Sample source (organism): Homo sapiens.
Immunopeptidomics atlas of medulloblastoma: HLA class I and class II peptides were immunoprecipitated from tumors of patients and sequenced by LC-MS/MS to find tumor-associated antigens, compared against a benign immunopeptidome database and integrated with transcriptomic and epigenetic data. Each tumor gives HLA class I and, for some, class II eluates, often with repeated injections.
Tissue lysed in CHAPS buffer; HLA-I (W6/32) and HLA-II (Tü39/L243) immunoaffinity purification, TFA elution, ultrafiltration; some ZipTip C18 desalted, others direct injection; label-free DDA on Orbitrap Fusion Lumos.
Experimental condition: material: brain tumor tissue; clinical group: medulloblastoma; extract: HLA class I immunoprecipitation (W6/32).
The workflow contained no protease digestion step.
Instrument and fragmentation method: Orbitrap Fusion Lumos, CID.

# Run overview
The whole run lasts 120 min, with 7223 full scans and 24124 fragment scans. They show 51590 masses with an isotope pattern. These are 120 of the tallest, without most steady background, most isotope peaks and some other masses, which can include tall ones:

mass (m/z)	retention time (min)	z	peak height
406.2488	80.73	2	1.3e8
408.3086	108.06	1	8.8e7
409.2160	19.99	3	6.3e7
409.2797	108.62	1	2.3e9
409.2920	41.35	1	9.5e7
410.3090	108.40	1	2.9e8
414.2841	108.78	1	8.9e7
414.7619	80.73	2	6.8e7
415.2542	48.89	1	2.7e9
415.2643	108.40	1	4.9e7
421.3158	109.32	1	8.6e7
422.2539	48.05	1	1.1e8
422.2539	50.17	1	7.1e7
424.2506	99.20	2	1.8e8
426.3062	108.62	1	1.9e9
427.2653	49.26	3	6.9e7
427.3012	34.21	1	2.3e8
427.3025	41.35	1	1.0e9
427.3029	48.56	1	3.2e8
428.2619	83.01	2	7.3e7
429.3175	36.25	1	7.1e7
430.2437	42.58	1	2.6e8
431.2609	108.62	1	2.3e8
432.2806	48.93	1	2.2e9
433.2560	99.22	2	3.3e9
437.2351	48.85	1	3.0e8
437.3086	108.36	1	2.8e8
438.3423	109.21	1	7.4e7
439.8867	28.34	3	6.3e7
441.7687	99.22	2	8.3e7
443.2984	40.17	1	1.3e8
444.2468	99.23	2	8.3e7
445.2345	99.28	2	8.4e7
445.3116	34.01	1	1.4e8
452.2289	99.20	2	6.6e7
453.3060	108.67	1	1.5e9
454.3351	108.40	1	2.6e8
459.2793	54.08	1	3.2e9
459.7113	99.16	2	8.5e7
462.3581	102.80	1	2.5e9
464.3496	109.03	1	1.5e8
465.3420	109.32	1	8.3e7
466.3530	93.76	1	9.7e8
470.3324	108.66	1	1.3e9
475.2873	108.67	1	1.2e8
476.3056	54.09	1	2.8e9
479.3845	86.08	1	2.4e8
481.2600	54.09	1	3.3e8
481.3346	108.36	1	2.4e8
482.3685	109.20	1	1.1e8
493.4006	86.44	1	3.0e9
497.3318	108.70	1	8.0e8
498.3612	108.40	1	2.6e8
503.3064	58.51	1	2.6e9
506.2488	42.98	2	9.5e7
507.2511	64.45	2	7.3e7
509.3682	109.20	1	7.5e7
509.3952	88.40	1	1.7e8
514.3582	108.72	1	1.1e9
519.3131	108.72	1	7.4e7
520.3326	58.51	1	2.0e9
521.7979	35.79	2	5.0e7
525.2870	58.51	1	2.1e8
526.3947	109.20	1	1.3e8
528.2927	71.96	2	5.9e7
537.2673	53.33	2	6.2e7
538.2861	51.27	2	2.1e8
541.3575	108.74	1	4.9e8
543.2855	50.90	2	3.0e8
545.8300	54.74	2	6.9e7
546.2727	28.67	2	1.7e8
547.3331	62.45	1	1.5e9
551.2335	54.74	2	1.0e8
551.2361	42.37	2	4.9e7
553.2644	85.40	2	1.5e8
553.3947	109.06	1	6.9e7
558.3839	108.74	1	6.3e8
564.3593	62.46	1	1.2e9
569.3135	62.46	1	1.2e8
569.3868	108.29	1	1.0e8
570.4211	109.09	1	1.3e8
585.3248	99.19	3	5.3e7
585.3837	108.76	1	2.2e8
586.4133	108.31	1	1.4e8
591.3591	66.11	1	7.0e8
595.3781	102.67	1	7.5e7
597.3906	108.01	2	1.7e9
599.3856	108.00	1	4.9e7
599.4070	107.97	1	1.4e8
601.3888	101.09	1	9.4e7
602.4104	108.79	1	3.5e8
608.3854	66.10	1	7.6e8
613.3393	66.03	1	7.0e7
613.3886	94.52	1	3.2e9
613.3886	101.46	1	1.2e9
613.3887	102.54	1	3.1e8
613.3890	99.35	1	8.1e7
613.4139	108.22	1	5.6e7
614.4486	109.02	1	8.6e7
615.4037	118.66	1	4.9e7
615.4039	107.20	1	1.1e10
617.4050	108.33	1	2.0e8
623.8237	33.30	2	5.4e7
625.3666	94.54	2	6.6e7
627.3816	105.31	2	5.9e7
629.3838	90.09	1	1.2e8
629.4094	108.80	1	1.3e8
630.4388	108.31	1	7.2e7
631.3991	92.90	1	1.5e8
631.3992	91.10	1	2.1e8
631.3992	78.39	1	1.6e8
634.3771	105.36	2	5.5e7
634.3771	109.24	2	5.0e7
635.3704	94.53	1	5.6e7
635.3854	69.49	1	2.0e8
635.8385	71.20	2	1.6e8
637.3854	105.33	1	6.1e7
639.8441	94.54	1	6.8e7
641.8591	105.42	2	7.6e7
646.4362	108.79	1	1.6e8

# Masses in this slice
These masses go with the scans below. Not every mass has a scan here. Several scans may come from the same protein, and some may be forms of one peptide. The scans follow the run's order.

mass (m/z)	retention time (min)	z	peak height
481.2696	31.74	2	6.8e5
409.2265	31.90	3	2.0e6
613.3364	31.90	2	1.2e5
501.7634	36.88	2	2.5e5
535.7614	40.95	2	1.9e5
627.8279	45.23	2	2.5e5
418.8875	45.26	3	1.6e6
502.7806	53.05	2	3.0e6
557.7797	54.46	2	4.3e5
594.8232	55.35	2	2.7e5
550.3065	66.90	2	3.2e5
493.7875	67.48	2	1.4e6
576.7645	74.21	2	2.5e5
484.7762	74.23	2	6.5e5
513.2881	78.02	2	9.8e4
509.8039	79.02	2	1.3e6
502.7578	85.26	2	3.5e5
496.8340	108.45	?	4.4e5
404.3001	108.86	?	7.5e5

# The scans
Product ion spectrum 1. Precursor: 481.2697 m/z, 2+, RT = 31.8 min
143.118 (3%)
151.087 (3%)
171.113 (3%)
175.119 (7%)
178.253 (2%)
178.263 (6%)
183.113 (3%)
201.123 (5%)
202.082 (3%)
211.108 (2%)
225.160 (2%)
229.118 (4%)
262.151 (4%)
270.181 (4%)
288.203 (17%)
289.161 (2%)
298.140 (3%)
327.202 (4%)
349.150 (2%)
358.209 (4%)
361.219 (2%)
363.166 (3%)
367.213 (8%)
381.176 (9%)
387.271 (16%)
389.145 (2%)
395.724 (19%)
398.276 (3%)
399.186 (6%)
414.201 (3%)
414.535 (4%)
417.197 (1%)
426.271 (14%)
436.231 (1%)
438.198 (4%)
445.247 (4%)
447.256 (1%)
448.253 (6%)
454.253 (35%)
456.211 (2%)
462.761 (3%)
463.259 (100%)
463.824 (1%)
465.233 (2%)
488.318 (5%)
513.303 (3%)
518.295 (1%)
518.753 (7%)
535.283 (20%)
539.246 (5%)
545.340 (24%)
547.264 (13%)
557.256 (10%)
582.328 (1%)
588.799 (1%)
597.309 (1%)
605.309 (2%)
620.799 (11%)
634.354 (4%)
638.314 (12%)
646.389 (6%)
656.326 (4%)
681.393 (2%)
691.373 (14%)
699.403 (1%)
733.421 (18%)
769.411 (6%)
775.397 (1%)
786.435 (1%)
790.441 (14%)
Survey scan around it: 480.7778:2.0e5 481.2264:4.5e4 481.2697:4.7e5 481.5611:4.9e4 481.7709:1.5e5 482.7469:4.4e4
What each peak is: 175.119 y1+ +R, 288.203 y2+ +L, 387.271 y3+ +V, 488.318 y4+ +T, 545.340 y5+ +G, 646.389 y6+ +T, 733.421 y7+ +S, 367.213 y7++, 229.118 b2+ +EV, 417.197 b4+ +ST, 358.209 y7-H2O++, 211.108 b2-H2O+, 298.140 b3-H2O+, 399.186 b4-H2O+, 456.211 b5-H2O+, 557.256 b6-H2O+, 656.326 b7-H2O+, 769.411 b8-H2O+, 201.123 a2+
What it could be:
  EVSTGTVLR [0.99]
Probably co-isolated: AVVGVSSVSR, charge 2, m/z 480.78; its peaks: 171.113 b2+, 262.151 y2+, 270.181 b3+, 327.202 b4+, 361.219 y3+, 426.271 b5+, 448.253 y4+, 513.303 b6+, 535.283 y5+, 634.354 y6+, 691.373 y7+, 699.403 b8+, 786.435 b9+, 790.441 y8+

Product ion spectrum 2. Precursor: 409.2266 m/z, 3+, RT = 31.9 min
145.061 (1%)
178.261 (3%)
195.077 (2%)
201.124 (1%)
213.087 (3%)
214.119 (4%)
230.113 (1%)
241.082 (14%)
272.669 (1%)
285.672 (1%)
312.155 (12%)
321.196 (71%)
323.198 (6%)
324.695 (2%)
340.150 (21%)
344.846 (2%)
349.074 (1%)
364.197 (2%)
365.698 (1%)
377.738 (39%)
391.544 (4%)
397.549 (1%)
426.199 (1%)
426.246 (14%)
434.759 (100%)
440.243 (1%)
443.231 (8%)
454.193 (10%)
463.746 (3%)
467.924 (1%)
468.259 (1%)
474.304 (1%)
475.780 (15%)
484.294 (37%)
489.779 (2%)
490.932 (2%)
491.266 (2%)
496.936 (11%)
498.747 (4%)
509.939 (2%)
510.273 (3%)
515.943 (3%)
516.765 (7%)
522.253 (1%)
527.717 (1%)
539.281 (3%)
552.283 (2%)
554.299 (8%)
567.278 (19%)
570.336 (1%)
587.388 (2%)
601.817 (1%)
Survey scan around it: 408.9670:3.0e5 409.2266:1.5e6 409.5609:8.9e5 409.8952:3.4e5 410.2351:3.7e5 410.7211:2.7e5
What each peak is: 272.669 y4++, 321.196 y5++ +P, 377.738 y6++ +I, 434.759 y7++ +N, 484.294 y8++ +V, 323.198 y8+++, 426.246 y7-NH3++, 475.780 y8-NH3++, 241.082 b2-H2O+, 340.150 b3-H2O+, 454.193 b4-H2O+, 567.278 b5-H2O+, 214.119 VN internal
What it could be:
  EEVNIPNRRV [0.99]

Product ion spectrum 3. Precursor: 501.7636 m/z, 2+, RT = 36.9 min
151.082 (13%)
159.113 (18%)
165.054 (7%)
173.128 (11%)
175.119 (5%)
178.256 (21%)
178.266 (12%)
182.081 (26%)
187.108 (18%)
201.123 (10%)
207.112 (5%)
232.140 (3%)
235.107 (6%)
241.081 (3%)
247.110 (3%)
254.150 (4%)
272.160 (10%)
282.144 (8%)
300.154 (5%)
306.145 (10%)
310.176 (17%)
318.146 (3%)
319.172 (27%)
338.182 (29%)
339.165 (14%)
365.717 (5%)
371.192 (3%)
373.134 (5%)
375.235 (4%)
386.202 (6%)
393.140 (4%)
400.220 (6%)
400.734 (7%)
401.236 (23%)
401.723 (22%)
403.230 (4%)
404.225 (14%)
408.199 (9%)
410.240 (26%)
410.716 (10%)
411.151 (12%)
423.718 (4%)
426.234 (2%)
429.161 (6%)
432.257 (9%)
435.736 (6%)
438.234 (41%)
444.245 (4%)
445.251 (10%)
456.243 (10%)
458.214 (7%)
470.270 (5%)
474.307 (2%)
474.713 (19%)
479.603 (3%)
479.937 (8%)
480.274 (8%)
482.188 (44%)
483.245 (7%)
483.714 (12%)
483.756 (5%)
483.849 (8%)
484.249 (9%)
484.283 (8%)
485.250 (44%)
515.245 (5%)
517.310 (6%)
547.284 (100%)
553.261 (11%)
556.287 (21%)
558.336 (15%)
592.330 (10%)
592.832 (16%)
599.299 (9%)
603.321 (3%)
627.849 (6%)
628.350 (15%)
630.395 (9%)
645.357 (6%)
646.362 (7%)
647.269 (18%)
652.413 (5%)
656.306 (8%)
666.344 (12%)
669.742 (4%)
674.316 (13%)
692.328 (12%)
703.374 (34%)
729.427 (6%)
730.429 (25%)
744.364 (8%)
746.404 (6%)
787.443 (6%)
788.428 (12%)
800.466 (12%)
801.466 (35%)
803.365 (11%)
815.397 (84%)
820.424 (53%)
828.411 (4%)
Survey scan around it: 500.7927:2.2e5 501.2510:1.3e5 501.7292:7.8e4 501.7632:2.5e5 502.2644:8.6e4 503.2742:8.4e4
What each peak is: 175.119 y1+ +R, 232.140 y2+ +G, 319.172 y3+ +S, 432.257 y4+ +I, 547.284 y5+ +D, 703.374 y7+ +GV, 401.723 y8++ +V, 300.154 b3+ +EAV, 456.243 b5+ +GV, 828.411 b9+, 282.144 b3-H2O+, 339.165 b4-H2O+, 438.234 b5-H2O+, 553.261 b6-H2O+, 666.344 b7-H2O+, 272.160 a3+, 371.192 VGVD internal
What it could be:
  EAVGVDISGR [0.99]

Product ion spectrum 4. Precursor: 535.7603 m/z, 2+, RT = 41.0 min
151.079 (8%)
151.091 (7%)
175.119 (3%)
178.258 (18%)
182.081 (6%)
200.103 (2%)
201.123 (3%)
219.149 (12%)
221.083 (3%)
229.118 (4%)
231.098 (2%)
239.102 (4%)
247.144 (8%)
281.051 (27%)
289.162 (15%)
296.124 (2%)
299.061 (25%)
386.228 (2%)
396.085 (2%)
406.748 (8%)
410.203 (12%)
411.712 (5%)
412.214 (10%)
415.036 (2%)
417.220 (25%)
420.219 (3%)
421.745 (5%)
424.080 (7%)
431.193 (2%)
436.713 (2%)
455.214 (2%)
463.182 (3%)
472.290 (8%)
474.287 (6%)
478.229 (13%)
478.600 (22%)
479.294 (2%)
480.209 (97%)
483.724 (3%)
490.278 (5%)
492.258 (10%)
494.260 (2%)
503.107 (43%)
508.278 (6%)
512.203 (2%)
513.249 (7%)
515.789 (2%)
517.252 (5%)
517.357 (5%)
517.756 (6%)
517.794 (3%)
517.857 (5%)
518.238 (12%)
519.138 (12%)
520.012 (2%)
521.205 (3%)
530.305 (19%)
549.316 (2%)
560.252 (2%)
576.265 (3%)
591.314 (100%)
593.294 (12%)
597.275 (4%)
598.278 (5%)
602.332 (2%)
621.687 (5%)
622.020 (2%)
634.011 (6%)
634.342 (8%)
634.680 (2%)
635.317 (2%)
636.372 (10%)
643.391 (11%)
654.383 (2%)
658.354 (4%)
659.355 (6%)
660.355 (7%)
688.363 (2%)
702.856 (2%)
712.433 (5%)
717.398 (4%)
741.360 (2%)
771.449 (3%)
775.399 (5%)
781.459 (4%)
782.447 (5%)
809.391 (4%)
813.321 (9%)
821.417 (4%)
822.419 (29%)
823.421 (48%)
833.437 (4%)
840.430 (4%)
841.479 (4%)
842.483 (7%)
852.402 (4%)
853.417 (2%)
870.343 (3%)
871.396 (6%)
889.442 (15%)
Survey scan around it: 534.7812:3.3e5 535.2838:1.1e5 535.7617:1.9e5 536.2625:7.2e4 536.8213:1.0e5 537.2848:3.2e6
What each peak is: 182.081 y1+ +Y, 296.124 y2+ +N, 480.209 y4+ +PS, 593.294 y5+ +I, 478.229 b4+, 591.314 b5+ +I, 688.363 b6+ +P, 775.399 b7+ +S, 889.442 b8+ +N, 463.182 y4-NH3+, 576.265 y5-NH3+, 436.713 b8-NH3++
What it could be:
  KEGYIPSNY [0.99]

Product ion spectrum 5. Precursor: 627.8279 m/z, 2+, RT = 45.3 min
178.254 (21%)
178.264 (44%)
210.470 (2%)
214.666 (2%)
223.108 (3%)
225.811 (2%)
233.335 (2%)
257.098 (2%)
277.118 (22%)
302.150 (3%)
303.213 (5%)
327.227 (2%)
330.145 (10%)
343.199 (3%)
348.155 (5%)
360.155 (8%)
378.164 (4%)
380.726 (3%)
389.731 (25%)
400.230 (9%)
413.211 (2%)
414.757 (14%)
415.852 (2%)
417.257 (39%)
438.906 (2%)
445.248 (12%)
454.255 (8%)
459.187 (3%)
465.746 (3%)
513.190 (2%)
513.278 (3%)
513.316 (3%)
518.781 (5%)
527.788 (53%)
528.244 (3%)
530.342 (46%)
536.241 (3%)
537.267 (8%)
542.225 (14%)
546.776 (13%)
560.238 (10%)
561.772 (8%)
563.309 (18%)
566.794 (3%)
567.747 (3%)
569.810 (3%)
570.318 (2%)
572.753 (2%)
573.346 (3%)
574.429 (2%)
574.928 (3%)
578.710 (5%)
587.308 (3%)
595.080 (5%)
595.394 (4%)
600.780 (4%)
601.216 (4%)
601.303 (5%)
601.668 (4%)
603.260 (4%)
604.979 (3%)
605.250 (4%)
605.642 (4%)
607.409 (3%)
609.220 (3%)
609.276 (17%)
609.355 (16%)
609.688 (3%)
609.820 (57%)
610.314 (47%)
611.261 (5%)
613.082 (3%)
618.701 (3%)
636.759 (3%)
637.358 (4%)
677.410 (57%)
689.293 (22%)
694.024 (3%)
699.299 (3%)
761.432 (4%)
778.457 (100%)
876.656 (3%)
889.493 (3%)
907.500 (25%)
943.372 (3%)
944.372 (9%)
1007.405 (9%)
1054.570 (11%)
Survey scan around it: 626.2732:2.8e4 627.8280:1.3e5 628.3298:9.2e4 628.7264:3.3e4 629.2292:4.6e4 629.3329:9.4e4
What each peak is: 303.213 y2+ +KR, 417.257 y3+ +N, 530.342 y4+ +I, 677.410 y5+ +F, 778.457 y6+ +T, 389.731 y6++, 907.500 y7+ +E, 454.255 y7++, 1054.570 y8+ +F, 527.788 y8++, 563.309 y9++ +A, 348.155 b3+ +EAF, 400.230 y3-NH3+, 513.316 y4-NH3+, 761.432 y6-NH3+, 380.726 y6-H2O++, 889.493 y7-H2O+, 445.248 y7-H2O++, 518.781 y8-H2O++, 330.145 b3-H2O+, 459.187 b4-H2O+, 560.238 b5-H2O+, 277.118 FE internal, 360.155 FET-H2O internal, 378.164 FET internal
What it could be:
  EAFETFINKR [0.99]

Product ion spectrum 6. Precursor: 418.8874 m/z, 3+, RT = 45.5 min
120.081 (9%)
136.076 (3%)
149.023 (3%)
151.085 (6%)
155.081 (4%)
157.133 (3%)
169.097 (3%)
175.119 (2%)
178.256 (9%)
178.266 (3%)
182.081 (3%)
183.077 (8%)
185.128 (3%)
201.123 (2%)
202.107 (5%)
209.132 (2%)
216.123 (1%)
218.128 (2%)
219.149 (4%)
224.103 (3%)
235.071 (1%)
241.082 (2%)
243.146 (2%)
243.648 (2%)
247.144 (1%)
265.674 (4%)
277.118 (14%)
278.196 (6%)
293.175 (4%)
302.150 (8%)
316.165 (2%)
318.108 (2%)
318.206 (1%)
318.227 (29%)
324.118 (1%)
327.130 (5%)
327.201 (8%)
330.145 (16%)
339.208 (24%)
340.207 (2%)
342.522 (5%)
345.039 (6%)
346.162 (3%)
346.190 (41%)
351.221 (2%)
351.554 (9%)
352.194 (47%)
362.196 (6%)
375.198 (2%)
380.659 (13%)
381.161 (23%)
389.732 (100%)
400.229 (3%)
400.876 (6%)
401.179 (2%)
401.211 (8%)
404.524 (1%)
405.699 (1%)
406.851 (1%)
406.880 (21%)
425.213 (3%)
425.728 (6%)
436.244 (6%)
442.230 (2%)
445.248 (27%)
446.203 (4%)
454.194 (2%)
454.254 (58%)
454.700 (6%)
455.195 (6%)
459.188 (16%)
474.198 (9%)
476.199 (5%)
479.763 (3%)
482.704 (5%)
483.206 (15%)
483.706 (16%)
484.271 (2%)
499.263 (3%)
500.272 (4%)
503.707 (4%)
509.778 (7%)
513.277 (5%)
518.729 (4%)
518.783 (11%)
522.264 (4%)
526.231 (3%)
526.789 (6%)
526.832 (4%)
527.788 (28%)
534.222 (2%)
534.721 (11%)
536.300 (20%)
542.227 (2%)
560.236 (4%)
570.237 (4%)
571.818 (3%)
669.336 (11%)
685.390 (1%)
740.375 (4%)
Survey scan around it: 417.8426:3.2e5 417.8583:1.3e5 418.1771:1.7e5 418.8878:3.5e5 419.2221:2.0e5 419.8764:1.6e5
The same neutral mass as scan 5, in a different charge state and at about the same time. Recurring here: scan 5's y6++, y7++ and y8++.
What each peak is: 175.119 y1+ +R, 209.132 y3++ +NK, 265.674 y4++ +I, 339.208 y5++ +F, 389.732 y6++ +T, 454.254 y7++ +E, 527.788 y8++ +F, 352.194 y8+++, 400.229 y3-NH3+, 445.248 y7-H2O++, 518.783 y8-H2O++, 183.077 b2-H2O+, 330.145 b3-H2O+, 459.188 b4-H2O+, 560.236 b5-H2O+, 120.081 immonium F
What it could be:
  EAFETFINKR [0.99]

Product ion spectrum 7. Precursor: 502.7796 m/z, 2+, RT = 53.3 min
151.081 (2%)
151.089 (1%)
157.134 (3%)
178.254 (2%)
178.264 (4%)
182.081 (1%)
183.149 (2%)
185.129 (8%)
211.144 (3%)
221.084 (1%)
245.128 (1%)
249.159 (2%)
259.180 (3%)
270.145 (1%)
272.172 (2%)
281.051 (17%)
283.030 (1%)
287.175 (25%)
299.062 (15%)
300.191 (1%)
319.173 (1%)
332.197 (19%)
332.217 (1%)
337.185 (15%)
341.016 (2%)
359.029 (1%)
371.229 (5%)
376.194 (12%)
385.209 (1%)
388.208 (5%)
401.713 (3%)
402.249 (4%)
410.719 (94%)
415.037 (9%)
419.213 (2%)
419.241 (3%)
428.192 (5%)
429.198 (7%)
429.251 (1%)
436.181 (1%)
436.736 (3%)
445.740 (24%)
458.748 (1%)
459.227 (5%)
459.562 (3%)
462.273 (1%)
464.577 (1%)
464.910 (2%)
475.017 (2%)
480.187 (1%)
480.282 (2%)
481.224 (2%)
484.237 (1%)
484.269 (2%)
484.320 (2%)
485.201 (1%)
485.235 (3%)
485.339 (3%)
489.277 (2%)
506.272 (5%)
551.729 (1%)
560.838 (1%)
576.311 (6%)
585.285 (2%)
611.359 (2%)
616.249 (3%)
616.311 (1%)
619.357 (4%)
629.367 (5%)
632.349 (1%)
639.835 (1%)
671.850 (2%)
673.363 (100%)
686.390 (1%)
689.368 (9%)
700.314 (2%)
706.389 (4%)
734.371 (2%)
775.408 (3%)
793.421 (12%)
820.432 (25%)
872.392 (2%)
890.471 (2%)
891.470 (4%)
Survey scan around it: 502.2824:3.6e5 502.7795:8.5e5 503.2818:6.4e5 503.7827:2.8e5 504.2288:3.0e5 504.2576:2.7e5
What each peak is: 319.173 y3+ +SGR, 376.194 y4+ +G, 489.277 y5+ +I, 576.311 y6+ +S, 673.363 y7+ +P, 337.185 y7++, 820.432 y8+ +F, 410.719 y8++, 891.470 y9+ +A, 185.129 b2+ +IA, 332.197 b3+ +F, 429.251 b4+ +P, 629.367 b6+ +SI, 686.390 b7+ +G, 401.713 y8-H2O++, 611.359 b6-H2O+, 157.134 a2+, 245.128 FP internal
What it could be:
  IAFPSIGSGR [0.99]

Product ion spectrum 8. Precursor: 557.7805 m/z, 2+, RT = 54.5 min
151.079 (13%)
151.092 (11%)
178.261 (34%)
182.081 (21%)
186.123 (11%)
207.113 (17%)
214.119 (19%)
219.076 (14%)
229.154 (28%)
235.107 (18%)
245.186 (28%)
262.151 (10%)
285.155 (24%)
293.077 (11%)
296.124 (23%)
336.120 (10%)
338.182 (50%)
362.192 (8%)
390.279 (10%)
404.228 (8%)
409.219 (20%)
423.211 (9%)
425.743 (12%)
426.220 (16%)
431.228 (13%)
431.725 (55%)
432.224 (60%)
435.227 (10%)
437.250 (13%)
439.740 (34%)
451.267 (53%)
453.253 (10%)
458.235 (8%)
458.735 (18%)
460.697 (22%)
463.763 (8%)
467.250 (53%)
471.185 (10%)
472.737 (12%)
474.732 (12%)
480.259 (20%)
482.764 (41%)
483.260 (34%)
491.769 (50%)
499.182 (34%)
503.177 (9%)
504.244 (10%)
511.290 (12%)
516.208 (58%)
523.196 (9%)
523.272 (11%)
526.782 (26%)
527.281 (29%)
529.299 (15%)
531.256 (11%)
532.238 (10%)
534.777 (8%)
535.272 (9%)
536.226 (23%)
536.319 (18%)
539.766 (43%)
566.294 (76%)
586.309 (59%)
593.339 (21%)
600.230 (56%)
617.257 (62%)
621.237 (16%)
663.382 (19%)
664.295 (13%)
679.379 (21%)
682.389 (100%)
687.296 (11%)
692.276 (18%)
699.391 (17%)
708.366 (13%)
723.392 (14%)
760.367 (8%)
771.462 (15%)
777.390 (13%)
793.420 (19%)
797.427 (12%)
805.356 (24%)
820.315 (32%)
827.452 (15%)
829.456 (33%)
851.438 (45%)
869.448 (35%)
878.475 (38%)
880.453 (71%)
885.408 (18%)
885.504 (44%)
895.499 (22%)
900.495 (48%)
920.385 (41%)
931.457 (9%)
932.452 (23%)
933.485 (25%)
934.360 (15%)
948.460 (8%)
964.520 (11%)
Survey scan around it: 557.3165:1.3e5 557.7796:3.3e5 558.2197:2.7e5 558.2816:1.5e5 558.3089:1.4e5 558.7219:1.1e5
What each peak is: 182.081 y1+ +Y, 338.182 y2+ +R, 451.267 y3+ +L, 566.294 y4+ +D, 679.379 y5+ +L, 793.420 y6+ +N, 880.453 y7+ +S, 235.107 b2+ +FS, 664.295 b6+, 933.485 b8+ +LR, 431.725 y7-H2O++, 531.256 b5-H2O+, 532.238 b5-NH3+, 458.235 b8-H2O++, 458.735 b8-NH3++, 207.113 a2+, 432.224 y7-H2O++ 13C
What it could be:
  FSSNLDLRY [0.99]

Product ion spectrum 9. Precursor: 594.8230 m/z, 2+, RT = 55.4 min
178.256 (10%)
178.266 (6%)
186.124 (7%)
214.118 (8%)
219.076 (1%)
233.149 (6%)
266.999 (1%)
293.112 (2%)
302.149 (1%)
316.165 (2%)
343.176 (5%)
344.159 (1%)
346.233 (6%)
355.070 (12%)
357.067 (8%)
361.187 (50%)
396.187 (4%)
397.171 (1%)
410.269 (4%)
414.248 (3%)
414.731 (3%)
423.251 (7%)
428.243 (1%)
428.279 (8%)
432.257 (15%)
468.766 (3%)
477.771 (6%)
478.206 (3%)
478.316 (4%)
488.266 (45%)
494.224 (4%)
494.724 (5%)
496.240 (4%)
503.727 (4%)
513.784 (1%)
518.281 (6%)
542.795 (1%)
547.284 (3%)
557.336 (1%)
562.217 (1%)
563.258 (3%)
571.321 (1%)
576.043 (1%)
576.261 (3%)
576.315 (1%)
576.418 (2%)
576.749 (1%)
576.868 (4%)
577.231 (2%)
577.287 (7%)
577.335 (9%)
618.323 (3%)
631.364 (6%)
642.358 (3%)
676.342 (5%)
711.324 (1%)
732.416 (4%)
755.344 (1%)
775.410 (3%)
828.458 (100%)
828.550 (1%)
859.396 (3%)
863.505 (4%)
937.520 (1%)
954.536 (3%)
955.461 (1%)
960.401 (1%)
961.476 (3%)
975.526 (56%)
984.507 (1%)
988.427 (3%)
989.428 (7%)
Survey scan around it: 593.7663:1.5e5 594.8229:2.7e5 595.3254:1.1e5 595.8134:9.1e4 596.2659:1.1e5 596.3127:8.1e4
What each peak is: 432.257 y4+, 547.284 y5+ +D, 618.323 y6+ +A, 828.458 y8+ +PL, 414.731 y8++, 975.526 y9+ +F, 488.266 y9++, 214.118 b2+ +NV, 361.187 b3+ +F, 571.321 b5+ +PL, 642.358 b6+ +A, 414.248 y4-H2O+, 343.176 b3-H2O+, 344.159 b3-NH3+, 186.124 a2+
What it could be:
  NVFPLADGTVR [0.99]

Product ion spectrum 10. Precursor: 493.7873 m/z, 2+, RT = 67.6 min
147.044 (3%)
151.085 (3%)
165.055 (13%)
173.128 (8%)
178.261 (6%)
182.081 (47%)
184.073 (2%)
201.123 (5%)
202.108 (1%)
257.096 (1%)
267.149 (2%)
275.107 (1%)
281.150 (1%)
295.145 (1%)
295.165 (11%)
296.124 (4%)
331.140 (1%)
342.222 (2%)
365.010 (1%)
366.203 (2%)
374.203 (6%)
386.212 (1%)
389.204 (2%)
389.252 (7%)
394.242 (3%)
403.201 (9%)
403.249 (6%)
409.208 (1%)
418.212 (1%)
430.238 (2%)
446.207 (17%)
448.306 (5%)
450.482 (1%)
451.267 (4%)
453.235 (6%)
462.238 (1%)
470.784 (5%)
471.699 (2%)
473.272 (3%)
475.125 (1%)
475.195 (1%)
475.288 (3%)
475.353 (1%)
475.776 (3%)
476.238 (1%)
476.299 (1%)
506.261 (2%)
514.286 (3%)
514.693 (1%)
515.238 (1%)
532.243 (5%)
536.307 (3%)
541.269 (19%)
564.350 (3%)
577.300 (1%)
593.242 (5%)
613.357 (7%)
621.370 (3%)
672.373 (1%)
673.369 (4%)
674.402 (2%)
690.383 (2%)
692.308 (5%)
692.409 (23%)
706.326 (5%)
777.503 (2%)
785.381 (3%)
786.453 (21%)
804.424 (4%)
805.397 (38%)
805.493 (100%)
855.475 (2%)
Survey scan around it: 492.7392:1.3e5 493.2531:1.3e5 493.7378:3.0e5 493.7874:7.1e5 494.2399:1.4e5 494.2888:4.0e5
What each peak is: 182.081 y1+ +Y, 295.165 y2+ +L, 366.203 y3+ +A, 536.307 y5+ +LG, 673.369 y6+ +H, 786.453 y7+ +L, 201.123 b2+ +SL, 451.267 b4+ +LH, 564.350 b5+ +L, 621.370 b6+ +G, 692.409 b7+ +A, 805.493 b8+ +L, 403.249 b8++, 674.402 b7-H2O+, 394.242 b8-H2O++, 173.128 a2+, 777.503 a8+
What it could be:
  SLLHLGALY [0.99]
Probably co-isolated: TVFGTALNY, charge 2, m/z 493.25; its peaks: 296.124 y2+, 409.208 y3+, 506.261 b5+, 577.300 b6+, 690.383 b7+, 785.381 y7+, 804.424 b8+

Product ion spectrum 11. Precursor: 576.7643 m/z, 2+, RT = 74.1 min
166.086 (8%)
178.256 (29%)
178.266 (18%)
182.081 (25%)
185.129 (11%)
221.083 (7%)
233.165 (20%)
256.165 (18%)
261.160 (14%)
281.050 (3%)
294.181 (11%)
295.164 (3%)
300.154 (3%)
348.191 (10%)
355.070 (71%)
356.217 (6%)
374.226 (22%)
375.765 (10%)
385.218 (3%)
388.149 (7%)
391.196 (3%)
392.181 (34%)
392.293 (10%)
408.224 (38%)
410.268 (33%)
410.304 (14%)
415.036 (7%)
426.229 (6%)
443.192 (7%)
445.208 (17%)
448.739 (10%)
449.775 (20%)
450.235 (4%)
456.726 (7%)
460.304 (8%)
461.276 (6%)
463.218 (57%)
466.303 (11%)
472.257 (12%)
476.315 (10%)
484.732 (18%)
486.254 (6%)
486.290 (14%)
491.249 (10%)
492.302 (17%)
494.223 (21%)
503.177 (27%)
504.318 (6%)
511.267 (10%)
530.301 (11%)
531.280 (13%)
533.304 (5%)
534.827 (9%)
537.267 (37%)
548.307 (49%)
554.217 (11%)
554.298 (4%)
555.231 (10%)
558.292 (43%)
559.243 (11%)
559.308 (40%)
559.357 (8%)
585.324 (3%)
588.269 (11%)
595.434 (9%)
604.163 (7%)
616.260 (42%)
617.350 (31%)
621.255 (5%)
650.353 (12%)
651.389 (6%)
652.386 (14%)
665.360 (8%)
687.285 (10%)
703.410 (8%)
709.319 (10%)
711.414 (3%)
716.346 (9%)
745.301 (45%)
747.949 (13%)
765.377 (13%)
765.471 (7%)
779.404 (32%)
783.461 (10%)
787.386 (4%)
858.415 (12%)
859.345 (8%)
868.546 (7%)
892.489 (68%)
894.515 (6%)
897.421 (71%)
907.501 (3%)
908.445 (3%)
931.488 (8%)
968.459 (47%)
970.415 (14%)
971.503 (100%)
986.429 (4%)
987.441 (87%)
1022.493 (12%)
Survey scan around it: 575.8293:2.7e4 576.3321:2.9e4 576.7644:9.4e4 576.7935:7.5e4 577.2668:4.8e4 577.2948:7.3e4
What each peak is: 166.086 y1+ +F, 294.181 y2+ +K, 408.224 y3+ +N, 537.267 y4+ +E, 650.353 y5+ +L, 765.377 y6+ +D, 456.726 y7++ +F, 388.149 b3+ +[Gln->pyro-Glu]-QEF, 503.177 b4+ +D, 616.260 b5+ +L, 745.301 b6+ +E, 859.345 b7+ +N, 987.441 b8+ +K, 494.223 b8++, 391.196 y3-NH3+, 970.415 b8-NH3+, 588.269 a5+
What it could be:
  [Gln->pyro-Glu]-QEFDLENKF [0.99]

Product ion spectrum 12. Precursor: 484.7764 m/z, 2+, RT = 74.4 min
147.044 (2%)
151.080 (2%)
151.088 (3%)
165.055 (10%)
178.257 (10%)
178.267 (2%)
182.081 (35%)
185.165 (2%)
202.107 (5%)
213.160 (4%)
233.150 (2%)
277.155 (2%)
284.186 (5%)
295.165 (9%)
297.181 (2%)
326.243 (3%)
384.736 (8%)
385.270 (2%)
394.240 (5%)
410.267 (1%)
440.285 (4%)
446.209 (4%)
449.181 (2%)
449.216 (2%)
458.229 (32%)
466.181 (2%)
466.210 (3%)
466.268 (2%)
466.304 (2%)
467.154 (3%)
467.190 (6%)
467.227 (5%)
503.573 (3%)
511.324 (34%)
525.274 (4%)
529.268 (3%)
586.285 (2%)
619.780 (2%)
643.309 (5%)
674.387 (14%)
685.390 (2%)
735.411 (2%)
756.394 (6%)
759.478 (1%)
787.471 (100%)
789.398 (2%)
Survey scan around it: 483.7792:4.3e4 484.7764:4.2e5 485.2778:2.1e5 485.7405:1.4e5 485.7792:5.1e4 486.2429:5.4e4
What each peak is: 182.081 y1+ +Y, 295.165 y2+ +L, 458.229 y3+ +Y, 529.268 y4+ +A, 586.285 y5+ +G, 643.309 y6+ +G, 756.394 y7+ +L, 213.160 b2+ +VI, 326.243 b3+ +L, 440.285 b5+ +GG, 511.324 b6+ +A, 674.387 b7+ +Y, 787.471 b8+ +L, 277.155 y2-H2O+, 185.165 a2+, 759.478 a8+
What it could be:
  VILGGAYLY [0.99]

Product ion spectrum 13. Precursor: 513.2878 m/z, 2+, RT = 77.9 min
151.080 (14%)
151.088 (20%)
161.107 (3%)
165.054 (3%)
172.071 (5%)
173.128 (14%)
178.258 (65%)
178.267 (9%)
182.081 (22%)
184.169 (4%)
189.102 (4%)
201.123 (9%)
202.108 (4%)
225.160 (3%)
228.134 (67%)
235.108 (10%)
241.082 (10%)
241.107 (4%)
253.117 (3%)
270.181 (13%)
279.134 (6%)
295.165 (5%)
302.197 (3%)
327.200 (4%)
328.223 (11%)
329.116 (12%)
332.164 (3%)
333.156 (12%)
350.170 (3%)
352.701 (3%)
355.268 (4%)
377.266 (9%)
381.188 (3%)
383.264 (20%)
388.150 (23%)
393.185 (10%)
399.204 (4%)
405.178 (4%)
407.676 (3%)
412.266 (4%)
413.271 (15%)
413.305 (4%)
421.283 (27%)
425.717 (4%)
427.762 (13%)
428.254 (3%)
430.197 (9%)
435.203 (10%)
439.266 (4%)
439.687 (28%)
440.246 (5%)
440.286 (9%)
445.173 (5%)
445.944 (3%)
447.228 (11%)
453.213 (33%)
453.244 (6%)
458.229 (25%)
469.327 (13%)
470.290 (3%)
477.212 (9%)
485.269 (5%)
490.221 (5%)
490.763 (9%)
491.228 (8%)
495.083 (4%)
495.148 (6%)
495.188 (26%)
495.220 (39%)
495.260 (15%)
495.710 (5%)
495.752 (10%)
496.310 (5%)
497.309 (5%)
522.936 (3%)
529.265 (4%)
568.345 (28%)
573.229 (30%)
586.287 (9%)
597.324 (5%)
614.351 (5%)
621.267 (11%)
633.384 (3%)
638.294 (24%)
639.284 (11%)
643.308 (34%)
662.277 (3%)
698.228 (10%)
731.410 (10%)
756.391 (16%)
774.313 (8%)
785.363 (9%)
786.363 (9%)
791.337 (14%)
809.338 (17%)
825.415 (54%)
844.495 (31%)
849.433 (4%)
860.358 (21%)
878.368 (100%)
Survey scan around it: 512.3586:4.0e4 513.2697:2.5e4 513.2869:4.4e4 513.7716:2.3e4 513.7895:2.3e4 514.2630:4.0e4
Compared with scan 12, this peptide measures about 57.02 Da heavier. The peaks in common include scan 12's y1+, y2+, y3+, y4+, y5+, y6+ and y7+. Moved by the same mass: scan 12's b2+ to 270.181 (b3+ here), b3+ to 383.264 (b4+ here), b5+ to 497.309 (b6+ here), b6+ to 568.345 (b7+ here), b7+ to 731.410 (b8+ here).
What each peak is: 182.081 y1+ +Y, 295.165 y2+ +L, 458.229 y3+ +Y, 529.265 y4+ +A, 586.287 y5+ +G, 643.308 y6+ +G, 756.391 y7+ +L, 270.181 b3+ +GVI, 383.264 b4+ +L, 440.286 b5+ +G, 497.309 b6+ +G, 568.345 b7+ +A, 731.410 b8+ +Y, 844.495 b9+ +L, 355.268 a4+
What it could be:
  GVILGGAYLY [0.99]

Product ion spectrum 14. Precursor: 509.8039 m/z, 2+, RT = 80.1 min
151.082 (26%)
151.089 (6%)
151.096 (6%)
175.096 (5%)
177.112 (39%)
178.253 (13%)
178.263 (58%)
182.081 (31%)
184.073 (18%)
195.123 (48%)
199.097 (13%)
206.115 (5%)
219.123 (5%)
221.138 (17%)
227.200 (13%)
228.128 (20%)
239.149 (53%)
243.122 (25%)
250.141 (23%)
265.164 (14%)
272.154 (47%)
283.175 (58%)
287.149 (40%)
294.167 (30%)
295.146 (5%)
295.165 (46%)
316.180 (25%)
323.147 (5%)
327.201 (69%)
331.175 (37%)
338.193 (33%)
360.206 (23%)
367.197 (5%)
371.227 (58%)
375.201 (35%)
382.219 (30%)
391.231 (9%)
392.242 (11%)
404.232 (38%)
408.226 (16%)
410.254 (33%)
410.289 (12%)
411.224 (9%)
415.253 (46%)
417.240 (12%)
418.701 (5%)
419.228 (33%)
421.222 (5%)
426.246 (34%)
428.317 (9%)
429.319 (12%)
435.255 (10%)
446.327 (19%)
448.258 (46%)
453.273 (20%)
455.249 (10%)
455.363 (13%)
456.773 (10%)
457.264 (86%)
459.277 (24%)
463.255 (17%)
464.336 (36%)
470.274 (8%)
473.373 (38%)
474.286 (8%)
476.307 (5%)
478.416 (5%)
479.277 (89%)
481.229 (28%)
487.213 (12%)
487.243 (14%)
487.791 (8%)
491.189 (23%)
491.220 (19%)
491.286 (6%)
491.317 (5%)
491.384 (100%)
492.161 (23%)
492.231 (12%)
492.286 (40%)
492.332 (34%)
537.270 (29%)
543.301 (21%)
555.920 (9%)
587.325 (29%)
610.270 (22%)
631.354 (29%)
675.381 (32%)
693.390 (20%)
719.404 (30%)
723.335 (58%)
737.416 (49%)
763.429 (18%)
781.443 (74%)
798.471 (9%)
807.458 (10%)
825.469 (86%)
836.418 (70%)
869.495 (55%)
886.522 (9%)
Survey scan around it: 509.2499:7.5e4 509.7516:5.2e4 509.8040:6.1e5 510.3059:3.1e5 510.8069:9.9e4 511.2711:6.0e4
What each peak is: none made
What it could be: unassigned
A peptide near this m/z would explain some peaks: FFIEGELY, charge 2, m/z 509.25; its peaks: 182.081 y1+, 295.146 b2+, 295.165 y2+, 408.226 b3+, 481.229 y4+, 537.270 b4+, 610.270 y5+, 723.335 b6+, 836.418 b7+

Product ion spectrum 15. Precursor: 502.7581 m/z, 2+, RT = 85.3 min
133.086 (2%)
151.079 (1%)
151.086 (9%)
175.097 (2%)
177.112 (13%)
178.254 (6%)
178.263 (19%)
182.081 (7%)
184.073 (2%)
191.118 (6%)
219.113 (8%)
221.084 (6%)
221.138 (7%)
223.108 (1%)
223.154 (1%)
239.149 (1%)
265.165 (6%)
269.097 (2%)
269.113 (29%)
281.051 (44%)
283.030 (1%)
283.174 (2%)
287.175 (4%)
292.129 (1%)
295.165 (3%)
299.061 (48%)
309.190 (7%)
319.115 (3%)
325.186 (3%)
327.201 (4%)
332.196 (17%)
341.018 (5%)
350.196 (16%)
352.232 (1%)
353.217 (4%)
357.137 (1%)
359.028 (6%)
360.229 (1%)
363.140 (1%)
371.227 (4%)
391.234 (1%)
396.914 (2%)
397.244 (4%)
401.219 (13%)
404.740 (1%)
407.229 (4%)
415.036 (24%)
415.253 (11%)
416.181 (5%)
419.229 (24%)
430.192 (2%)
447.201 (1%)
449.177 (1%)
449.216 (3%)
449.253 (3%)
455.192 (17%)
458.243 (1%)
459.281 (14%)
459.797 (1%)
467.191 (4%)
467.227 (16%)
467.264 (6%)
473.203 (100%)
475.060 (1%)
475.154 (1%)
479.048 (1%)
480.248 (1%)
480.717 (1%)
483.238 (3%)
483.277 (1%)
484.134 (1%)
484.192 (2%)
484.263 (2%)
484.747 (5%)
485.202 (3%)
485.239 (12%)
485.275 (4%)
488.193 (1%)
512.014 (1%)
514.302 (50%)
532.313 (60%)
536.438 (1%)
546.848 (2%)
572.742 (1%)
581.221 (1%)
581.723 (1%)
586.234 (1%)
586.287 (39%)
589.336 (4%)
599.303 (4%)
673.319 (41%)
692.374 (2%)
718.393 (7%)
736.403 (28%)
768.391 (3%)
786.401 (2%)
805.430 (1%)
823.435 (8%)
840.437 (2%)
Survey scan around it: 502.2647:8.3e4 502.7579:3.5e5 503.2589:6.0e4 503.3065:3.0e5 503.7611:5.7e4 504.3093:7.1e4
What each peak is: 182.081 y1+ +Y, 269.113 y2+ +S, 416.181 y3+ +F, 473.203 y4+ +G, 586.287 y5+ +I, 673.319 y6+ +S, 786.401 y7+ +I, 219.113 b2+ +AF, 332.196 b3+ +I, 419.229 b4+ +S, 532.313 b5+ +I, 589.336 b6+ +G, 736.403 b7+ +F, 823.435 b8+ +S, 455.192 y4-H2O+, 768.391 y7-H2O+, 401.219 b4-H2O+, 514.302 b5-H2O+, 718.393 b7-H2O+, 805.430 b8-H2O+, 191.118 a2+, 391.234 a4+, 292.129 GFS internal, 371.227 ISIG internal
What it could be:
  AFISIGFSY [0.99]

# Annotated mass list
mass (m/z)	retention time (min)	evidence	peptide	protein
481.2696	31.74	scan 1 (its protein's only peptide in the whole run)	EVSTGTVLR	FILIP1 (rests on one peptide)
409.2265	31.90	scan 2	EEVNIPNRRV	MAT2B
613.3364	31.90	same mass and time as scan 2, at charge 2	EEVNIPNRRV	MAT2B
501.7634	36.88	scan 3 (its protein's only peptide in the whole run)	EAVGVDISGR	CEP44 (rests on one peptide)
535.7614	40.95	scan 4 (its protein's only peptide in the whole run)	KEGYIPSNY	HCK (rests on one peptide)
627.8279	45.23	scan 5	EAFETFINKR	CUL4B
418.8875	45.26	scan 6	EAFETFINKR	CUL4B
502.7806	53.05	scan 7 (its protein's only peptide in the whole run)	IAFPSIGSGR	MACROH2A1 (rests on one peptide)
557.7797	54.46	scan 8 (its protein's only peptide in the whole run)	FSSNLDLRY	ASTE1 (rests on one peptide)
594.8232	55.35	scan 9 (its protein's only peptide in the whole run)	NVFPLADGTVR	MAPK8IP3 (rests on one peptide)
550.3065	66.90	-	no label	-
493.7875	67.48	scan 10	SLLHLGALY	SCD
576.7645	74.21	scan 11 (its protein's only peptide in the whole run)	[Gln->pyro-Glu]-QEFDLENKF	PGM5 (rests on one peptide)
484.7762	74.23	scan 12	VILGGAYLY	ITM2B
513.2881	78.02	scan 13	GVILGGAYLY	ITM2B
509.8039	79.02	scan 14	no label	-
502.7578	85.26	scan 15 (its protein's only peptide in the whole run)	AFISIGFSY	SLC16A7 (or a close relative) (rests on one peptide)
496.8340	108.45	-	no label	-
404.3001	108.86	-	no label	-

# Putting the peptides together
- Scans 12 and 13: 2 peptides of Integral membrane protein 2B (ITM2B, Q9Y287). These scans cover residues 67-76 of its 266 residues.